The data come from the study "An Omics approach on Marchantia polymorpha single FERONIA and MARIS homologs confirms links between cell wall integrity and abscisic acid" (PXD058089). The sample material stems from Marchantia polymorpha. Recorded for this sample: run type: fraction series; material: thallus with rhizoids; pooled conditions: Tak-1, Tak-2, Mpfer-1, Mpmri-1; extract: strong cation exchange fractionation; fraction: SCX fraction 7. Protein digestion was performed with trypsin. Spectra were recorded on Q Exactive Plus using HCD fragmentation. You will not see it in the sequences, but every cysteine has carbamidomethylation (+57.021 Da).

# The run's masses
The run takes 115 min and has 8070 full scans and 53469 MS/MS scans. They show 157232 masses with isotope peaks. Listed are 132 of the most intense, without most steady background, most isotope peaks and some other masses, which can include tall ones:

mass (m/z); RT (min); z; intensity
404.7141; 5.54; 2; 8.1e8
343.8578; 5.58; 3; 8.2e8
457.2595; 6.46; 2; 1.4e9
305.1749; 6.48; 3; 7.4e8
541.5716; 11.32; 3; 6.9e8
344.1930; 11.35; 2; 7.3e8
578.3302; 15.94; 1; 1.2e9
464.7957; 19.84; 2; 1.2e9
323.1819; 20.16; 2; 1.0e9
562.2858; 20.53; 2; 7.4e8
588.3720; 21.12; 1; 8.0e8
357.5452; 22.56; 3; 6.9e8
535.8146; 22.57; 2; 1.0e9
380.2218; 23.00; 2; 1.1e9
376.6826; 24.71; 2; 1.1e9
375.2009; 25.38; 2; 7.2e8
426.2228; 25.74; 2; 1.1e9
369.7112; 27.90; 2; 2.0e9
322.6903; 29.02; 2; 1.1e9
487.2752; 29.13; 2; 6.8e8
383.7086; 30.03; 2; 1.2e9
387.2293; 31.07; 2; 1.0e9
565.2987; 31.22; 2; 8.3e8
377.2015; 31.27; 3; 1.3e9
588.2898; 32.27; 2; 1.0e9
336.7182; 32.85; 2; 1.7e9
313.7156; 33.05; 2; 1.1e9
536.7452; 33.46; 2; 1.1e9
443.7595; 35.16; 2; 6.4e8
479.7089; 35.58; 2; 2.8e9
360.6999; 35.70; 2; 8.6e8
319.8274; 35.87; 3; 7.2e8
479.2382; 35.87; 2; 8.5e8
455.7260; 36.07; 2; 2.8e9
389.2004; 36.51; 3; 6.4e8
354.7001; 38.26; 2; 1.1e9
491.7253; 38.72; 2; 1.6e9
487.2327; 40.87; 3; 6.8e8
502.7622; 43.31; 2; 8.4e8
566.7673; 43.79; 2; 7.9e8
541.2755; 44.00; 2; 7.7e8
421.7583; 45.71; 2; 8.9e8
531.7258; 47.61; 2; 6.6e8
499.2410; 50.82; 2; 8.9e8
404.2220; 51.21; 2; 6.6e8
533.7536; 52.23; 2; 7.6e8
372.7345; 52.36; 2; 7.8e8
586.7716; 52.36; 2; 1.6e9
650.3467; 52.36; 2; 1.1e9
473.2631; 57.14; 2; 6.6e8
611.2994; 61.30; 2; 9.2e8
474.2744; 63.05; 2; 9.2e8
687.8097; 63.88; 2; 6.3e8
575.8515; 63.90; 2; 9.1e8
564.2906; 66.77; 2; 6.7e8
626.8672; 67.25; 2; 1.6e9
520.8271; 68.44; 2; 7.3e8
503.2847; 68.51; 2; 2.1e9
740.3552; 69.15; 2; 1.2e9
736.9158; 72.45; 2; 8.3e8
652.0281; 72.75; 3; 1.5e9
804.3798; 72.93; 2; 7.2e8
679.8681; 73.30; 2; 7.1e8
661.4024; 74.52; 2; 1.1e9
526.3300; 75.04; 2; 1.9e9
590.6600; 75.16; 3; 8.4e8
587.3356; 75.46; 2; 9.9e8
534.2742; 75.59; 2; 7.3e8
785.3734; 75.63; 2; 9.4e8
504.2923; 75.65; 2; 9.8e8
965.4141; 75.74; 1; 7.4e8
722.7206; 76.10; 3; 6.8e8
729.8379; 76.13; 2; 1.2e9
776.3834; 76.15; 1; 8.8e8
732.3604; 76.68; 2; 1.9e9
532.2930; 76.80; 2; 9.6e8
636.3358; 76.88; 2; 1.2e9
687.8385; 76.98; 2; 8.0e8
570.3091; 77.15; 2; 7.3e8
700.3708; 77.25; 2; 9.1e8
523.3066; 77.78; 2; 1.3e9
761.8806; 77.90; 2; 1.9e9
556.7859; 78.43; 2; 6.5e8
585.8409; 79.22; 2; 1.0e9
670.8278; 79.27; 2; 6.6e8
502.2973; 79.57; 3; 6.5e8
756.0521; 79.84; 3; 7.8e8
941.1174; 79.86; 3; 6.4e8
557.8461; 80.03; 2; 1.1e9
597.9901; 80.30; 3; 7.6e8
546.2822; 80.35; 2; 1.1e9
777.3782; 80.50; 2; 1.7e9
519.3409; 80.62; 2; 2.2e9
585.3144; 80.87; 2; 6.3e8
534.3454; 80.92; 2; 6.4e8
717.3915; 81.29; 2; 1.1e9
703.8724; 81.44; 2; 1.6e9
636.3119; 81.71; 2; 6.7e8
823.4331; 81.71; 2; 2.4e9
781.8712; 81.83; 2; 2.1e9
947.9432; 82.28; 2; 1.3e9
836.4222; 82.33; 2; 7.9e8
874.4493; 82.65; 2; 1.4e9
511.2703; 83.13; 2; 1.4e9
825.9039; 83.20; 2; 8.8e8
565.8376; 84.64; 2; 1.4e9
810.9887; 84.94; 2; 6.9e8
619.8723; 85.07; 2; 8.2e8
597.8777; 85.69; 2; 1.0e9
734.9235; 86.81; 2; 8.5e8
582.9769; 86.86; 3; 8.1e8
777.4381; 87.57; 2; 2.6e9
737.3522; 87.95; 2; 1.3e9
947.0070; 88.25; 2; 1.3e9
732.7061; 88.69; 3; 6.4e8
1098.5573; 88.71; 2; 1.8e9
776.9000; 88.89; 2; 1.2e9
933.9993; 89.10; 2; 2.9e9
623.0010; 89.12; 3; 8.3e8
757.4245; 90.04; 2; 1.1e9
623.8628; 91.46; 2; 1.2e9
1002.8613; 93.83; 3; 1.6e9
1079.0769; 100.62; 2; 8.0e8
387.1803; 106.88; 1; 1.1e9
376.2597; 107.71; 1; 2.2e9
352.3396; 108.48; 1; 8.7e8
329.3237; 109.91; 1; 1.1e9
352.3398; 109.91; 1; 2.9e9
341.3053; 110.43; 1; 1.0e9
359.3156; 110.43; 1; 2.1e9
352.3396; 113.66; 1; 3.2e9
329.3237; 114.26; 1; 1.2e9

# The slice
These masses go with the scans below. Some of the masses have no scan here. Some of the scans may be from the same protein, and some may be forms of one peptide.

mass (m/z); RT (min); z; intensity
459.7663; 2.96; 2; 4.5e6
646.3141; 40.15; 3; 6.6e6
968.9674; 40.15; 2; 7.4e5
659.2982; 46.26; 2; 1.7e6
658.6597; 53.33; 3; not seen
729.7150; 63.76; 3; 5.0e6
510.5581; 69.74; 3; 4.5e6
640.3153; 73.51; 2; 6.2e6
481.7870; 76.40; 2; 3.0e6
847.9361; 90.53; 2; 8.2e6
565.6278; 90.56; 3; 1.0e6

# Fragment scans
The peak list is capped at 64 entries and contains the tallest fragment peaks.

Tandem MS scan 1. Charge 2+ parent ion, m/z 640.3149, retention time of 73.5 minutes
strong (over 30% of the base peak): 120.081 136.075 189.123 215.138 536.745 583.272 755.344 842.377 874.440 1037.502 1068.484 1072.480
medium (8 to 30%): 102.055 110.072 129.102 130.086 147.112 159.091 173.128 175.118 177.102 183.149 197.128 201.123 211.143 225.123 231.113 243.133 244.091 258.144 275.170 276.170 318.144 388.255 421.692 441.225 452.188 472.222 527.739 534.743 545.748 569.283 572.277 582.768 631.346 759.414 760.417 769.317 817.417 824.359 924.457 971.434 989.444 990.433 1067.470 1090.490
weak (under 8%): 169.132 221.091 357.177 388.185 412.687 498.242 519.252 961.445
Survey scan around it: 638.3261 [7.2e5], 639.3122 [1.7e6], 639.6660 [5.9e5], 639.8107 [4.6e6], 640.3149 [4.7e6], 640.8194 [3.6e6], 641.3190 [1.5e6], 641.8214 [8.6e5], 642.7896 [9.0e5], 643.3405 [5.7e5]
Assignments: 147.112 y(1) +K, 275.170 y(2) +Q, 388.255 y(3) +L, 817.417 y(6) +WNE, 874.440 y(7) +G, 1037.502 y(8) +Y, 519.252 y(8)^2, 243.133 b(2) +EL, 129.102 y(1)-18, 130.086 y(1)-17, 258.144 y(2)-17, 225.123 b(2)-18, 388.185 b(3)-18, 102.055 a(1), 215.138 a(2), 357.177 int. NEL, 136.075 Y immonium, 159.091 W immonium
Potential peptides:
  ELYGWNELQK, probability 0.90

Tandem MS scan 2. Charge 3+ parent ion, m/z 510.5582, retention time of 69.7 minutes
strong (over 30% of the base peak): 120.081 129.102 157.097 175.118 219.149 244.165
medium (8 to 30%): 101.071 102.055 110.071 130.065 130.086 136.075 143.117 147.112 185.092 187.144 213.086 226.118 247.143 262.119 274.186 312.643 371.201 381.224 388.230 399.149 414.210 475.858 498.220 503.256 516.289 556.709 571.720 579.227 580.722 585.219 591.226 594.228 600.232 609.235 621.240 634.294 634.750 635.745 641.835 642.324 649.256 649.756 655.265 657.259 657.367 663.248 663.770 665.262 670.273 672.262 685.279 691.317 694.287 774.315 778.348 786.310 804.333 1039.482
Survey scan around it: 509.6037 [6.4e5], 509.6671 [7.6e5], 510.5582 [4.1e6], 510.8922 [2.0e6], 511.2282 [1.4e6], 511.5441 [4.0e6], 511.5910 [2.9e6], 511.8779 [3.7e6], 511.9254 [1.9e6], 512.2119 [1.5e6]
Assignments: none made
Potential peptides: not identified

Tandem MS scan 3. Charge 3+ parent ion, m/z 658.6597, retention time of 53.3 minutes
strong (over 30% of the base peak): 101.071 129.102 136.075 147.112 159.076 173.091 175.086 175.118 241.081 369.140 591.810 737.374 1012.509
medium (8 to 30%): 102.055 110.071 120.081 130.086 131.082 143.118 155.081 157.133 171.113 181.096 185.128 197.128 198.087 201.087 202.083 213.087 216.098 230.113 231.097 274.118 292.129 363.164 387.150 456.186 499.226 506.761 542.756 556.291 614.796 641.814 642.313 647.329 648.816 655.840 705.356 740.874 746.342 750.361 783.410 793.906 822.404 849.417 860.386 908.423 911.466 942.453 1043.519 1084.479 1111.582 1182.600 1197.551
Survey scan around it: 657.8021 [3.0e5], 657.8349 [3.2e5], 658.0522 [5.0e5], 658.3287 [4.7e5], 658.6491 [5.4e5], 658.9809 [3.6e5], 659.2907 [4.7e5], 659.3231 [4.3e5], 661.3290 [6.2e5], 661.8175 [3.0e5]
Assignments: 147.112 y(1) +K, 783.410 y(7), 911.466 y(8) +Q, 1012.509 y(9) +T, 506.761 y(9)^2, 1111.582 y(10) +V, 556.291 y(10)^2, 1182.600 y(11) +A, 591.810 y(11)^2, 655.840 y(12)^2 +Q, 737.374 y(13)^2 +Y, 793.906 y(14)^2 +L, 387.150 b(3) +EEQ, 129.102 y(1)-18, 130.086 y(1)-17, 647.329 y(12)-17^2, 849.417 y(15)-17^2, 241.081 b(2)-18, 369.140 b(3)-18, 102.055 a(1), 231.097 a(2), 143.118 int. AV-28, 171.113 int. AV, 198.087 int. QS-18, 202.083 int. SN, 216.098 int. QS, 230.113 int. TQ, 292.129 int. YQ, 363.164 int. YQA, 101.071 Q immonium, 110.071 H immonium, 136.075 Y immonium
Potential peptides:
  EEQLYQAVTQSNHQAVK isolated at M+1, probability 0.90

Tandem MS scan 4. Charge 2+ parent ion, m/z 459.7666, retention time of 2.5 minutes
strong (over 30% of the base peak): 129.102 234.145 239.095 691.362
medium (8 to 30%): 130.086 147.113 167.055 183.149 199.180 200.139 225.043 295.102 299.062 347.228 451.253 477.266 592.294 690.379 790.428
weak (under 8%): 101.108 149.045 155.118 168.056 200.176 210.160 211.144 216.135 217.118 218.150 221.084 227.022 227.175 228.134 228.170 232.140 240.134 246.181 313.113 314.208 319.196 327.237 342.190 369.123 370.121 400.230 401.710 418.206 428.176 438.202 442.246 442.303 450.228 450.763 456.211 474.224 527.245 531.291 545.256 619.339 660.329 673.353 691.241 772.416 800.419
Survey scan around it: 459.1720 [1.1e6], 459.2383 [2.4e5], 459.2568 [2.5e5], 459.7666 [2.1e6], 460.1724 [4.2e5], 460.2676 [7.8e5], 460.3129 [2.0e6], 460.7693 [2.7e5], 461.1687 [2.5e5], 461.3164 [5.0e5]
Assignments: 147.113 y(1) +K, 218.150 y(2) +A, 319.196 y(3) +T, 477.266 y(5) +SA, 592.294 y(6) +D, 691.362 y(7) +V, 790.428 y(8) +V, 228.170 b(2) +KV, 327.237 b(3) +V, 772.416 b(8), 129.102 y(1)-18, 130.086 y(1)-17, 200.139 y(2)-18, 673.353 y(7)-18, 210.160 b(2)-18, 211.144 b(2)-17, 342.190 b(7)-18^2, 101.108 a(1), 200.176 a(2), 450.763 parent-18^2, 451.253 parent-17^2
Potential peptides:
  KVVDSATAK, probability 0.99

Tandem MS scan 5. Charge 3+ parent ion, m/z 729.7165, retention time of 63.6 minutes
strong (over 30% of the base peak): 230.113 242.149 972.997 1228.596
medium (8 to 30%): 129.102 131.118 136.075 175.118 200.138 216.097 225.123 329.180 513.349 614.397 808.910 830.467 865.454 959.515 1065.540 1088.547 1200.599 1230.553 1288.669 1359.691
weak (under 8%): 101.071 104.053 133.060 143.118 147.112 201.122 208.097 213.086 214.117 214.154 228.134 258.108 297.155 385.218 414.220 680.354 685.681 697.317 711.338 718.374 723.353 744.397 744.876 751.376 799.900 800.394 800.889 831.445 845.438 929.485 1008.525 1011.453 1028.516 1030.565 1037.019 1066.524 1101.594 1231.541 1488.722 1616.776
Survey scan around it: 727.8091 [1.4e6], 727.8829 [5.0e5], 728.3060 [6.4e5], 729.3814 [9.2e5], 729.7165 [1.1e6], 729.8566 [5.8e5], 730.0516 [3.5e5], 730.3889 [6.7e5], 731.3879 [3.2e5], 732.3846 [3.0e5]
Assignments: 147.112 y(1) +K, 513.349 y(4) +PLR, 614.397 y(5) +T, 830.467 y(7) +TD, 959.515 y(8) +E, 1088.547 y(9) +E, 1288.669 y(11) +SL, 1359.691 y(12) +A, 680.354 y(12)^2, 744.876 y(13)^2 +E, 808.910 y(14)^2 +Q, 865.454 y(15)^2 +I, 929.485 y(16)^2 +Q, 972.997 y(17)^2 +S, 1037.019 y(18)^2 +Q, 242.149 b(2) +IQ, 329.180 b(3) +S, 129.102 y(1)-18, 200.138 y(3)-17^2, 799.900 y(14)-18^2, 800.394 y(14)-17^2, 1028.516 y(18)-17^2, 225.123 b(2)-17, 214.154 a(2), 101.071 Q immonium, 800.889 y(14)-17^2 M+1
Potential peptides:
  IQSQIQEASLEETDTPLRK isolated at M+1, probability 0.99

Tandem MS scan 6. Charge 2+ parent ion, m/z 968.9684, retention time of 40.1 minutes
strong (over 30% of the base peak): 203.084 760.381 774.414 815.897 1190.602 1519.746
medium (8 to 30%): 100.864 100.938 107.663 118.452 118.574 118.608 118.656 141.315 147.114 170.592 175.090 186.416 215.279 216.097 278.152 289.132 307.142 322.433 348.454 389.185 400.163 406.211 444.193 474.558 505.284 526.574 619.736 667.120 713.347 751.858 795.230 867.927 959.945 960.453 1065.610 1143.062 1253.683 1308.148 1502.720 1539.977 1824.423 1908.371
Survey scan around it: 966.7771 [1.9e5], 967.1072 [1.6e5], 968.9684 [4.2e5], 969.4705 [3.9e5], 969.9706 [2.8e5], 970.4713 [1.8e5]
Assignments: 147.114 y(1) +K, 278.152 y(2) +M, 406.211 y(3) +Q, 505.284 y(4) +V, 774.414 y(7) +PAT, 1190.602 y(11), 1519.746 y(14) +PTM, 760.381 y(14)^2, 867.927 y(16)^2 +SQ, 203.084 b(2) +MA, 389.185 y(3)-17, 1502.720 y(14)-17, 751.858 y(14)-17^2, 815.897 y(15)-17^2, 400.163 b(4)-18, 175.090 a(2), 960.453 parent-17^2, 216.097 int. SQ, 444.193 int. PTMN
Potential peptides:
  MASQPTMNSSKPATVQMK, probability 0.90

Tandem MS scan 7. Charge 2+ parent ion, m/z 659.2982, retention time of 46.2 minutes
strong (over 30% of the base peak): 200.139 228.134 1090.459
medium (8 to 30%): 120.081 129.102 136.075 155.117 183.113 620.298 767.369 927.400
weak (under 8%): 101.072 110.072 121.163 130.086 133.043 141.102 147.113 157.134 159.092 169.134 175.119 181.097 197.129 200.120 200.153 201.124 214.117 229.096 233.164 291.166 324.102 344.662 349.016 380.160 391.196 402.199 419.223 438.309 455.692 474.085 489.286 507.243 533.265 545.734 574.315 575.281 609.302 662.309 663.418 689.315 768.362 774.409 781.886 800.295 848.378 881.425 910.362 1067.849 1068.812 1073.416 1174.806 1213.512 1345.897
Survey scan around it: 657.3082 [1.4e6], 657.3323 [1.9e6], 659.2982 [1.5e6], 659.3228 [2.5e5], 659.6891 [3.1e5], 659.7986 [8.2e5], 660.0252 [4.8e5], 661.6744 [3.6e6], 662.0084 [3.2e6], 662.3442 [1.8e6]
Assignments: 147.113 y(1) +K, 291.166 y(3) +SG, 419.223 y(4) +Q, 533.265 y(5) +N, 620.298 y(6) +S, 767.369 y(7) +F, 927.400 y(8) +C, 1090.459 y(9) +Y, 545.734 y(9)^2, 228.134 b(2) +NI, 391.196 b(3) +Y, 129.102 y(1)-18, 130.086 y(1)-17, 402.199 y(4)-17, 910.362 y(8)-17, 455.692 y(8)-17^2, 200.139 a(2), 324.102 int. YC, 101.072 Q immonium, 120.081 F immonium, 133.043 C(cam) immonium, 136.075 Y immonium
Potential peptides:
  NIYCFSNQSGK, probability 0.99

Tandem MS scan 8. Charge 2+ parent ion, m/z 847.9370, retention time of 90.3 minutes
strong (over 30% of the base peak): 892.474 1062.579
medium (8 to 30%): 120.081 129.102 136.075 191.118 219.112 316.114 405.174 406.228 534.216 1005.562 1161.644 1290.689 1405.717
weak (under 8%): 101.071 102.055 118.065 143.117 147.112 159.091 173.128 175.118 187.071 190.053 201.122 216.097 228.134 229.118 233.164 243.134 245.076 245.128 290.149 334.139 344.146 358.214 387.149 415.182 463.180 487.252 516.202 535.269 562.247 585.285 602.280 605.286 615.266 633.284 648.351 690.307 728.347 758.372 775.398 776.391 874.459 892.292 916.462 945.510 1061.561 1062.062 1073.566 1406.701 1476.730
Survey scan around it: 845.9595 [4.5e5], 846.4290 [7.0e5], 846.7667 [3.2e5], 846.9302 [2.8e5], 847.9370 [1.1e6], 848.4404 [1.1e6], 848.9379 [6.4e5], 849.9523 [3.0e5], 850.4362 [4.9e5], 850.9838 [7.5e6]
Assignments: 147.112 y(1) +K, 406.228 y(4) +TSA, 535.269 y(5) +E, 648.351 y(6) +L, 892.474 y(8) +PF, 1005.562 y(9) +I, 1062.579 y(10) +G, 1161.644 y(11) +V, 1290.689 y(12) +E, 1405.717 y(13) +D, 219.112 b(2) +AF, 290.149 b(3) +A, 405.174 b(4) +D, 534.216 b(5) +E, 633.284 b(6) +V, 690.307 b(7) +G, 129.102 y(1)-18, 201.122 y(2)-17, 874.459 y(8)-18, 516.202 b(5)-18, 191.118 a(2), 605.286 a(6), 187.071 int. AD, 229.118 int. EV, 243.134 int. LE, 245.076 int. DE, 245.128 int. PF, 316.114 int. ADE, 334.139 int. FAD, 344.146 int. DEV, 358.214 int. IPF, 415.182 int. ADEV, 463.180 int. FADE, 487.252 int. PFLE, 102.055 E immonium, 120.081 F immonium
Potential peptides:
  AFADEVGIPFLETSAK, probability 0.99

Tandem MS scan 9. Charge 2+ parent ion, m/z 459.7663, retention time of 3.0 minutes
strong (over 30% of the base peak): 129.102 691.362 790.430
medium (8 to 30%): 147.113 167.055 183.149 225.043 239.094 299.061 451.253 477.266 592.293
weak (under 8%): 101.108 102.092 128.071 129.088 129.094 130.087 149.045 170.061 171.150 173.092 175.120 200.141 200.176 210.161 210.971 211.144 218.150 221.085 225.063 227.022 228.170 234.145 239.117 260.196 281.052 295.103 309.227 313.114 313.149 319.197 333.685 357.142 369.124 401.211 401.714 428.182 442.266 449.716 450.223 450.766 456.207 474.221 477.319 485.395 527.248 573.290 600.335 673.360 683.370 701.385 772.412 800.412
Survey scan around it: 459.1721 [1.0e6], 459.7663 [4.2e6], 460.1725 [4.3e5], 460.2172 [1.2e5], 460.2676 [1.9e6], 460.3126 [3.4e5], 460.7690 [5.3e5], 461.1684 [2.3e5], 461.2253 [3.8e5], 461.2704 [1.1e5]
The same precursor as scan 4. Recurring here: that scan's b(8), y(1), y(2), y(3), y(5), y(6), y(7) and y(8).
Assignments: 147.113 y(1) +K, 218.150 y(2) +A, 319.197 y(3) +T, 477.266 y(5) +SA, 592.293 y(6) +D, 691.362 y(7) +V, 790.430 y(8) +V, 228.170 b(2) +KV, 442.266 b(4) +VD, 600.335 b(6) +SA, 701.385 b(7) +T, 772.412 b(8) +A, 129.102 y(1)-18, 130.087 y(1)-17, 200.141 y(2)-18, 210.161 b(2)-18, 211.144 b(2)-17, 309.227 b(3)-18, 683.370 b(7)-18, 101.108 a(1), 200.176 a(2), 451.253 parent-17^2, 173.092 int. AT
Potential peptides:
  KVVDSATAK, probability 0.99

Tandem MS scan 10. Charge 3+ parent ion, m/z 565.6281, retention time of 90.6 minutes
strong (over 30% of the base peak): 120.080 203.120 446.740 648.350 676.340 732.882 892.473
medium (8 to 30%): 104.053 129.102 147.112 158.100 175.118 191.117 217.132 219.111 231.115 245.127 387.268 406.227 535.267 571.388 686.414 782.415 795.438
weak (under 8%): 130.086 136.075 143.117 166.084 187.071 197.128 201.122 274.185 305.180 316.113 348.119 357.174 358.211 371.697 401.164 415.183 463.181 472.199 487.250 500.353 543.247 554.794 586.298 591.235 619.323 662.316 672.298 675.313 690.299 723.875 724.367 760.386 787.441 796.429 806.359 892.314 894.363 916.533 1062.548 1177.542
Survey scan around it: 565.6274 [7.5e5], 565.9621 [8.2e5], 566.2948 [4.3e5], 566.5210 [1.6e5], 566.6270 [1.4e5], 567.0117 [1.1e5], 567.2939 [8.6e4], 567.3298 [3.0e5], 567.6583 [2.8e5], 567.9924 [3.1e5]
Same neutral mass as scan 8, in a different charge state and at about the same time. Recurring here: that scan's b(2), b(7), y(1), y(4), y(5), y(6) and y(8).
Assignments: 147.112 y(1) +K, 305.180 y(3) +SA, 406.227 y(4) +T, 535.267 y(5) +E, 648.350 y(6) +L, 892.473 y(8) +PF, 446.740 y(8)^2, 219.111 b(2) +AF, 690.299 b(7), 129.102 y(1)-18, 130.086 y(1)-17, 201.122 y(2)-17, 672.298 b(7)-18, 191.117 a(2), 316.113 int. ADE, 358.211 int. IPF, 401.164 int. DEVG, 463.181 int. FADE, 487.250 int. PFLE, 120.080 F immonium
Potential peptides:
  AFADEVGIPFLETSAK, probability 0.98

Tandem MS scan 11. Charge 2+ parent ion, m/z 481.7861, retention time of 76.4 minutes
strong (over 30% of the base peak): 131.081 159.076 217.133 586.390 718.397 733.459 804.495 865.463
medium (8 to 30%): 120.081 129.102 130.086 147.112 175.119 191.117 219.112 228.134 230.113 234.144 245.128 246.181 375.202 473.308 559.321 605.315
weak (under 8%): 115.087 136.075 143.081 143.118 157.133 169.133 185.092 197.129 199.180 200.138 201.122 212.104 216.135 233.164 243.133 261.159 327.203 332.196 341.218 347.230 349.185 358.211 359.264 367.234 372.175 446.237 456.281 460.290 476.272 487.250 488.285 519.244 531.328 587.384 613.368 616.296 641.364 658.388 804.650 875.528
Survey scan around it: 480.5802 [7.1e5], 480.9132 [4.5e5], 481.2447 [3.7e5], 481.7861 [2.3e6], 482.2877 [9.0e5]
Assignments: 147.112 y(1) +K, 246.181 y(2) +V, 359.264 y(3) +L, 473.308 y(4) +N, 586.390 y(5) +L, 733.459 y(6) +F, 367.234 y(6)^2, 804.495 y(7) +A, 875.528 y(8) +A, 159.076 b(2) +SA, 230.113 b(3) +A, 129.102 y(1)-18, 130.086 y(1)-17, 456.281 y(4)-17, 212.104 b(3)-18, 131.081 a(2), 115.087 int. AA-28, 143.081 int. AA, 191.117 int. AF-28, 200.138 int. LN-28, 219.112 int. AF, 228.134 int. LN, 233.164 int. FL-28, 261.159 int. FL, 327.203 int. NLV, 332.196 int. AFL, 341.218 int. LNL, 375.202 int. FLN, 446.237 int. AFLN, 488.285 int. FLNL, 120.081 F immonium
Potential peptides:
  SAAFLNLVK, probability 0.99

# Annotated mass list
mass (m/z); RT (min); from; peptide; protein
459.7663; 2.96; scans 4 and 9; KVVDSATAK; Uncharacterized protein (A0A176VFV6)
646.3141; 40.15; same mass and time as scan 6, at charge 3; MASQPTMNSSKPATVQMK; Uncharacterized protein (A0A176VFV6)
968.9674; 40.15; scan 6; MASQPTMNSSKPATVQMK; Uncharacterized protein (A0A176VFV6)
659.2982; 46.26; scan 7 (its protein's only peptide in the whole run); NIYCFSNQSGK; WD40 repeat-containing protein SMU1 (A0AAF6B6C4) (rests on one peptide)
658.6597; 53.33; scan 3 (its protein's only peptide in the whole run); EEQLYQAVTQSNHQAVK isolated at M+1; RING-type domain-containing protein (A0A176WPE5) (rests on one peptide)
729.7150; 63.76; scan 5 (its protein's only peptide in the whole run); IQSQIQEASLEETDTPLRK isolated at M+1; P-type Ca(2+) transporter (A0A2R6XIG8) (rests on one peptide)
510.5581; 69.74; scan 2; unassigned; -
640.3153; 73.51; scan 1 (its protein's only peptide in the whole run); ELYGWNELQK; P-type Ca(2+) transporter (A0A2R6XIG8) (rests on one peptide)
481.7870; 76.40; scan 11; SAAFLNLVK; RNA-polymerase II-associated protein 3-like C-terminal domain-containing protein (A0AAF6BJB7)
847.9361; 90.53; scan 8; AFADEVGIPFLETSAK; Uncharacterized protein (A0A176VFV6)
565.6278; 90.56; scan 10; AFADEVGIPFLETSAK; Uncharacterized protein (A0A176VFV6)

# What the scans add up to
- Scans 1 and 5: 2 peptides of P-type Ca(2+) transporter (MARPO_0013s0119, A0A2R6XIG8). These scans cover residues 38-47 and 237-255 of its 1071 residues.
- Scans 4, 6, 8, 9 and 10: 3 peptides of Uncharacterized protein (AXG93_1860s1430, A0A176VFV6). These scans cover residues 195-219 and 239-256 of its 268 residues.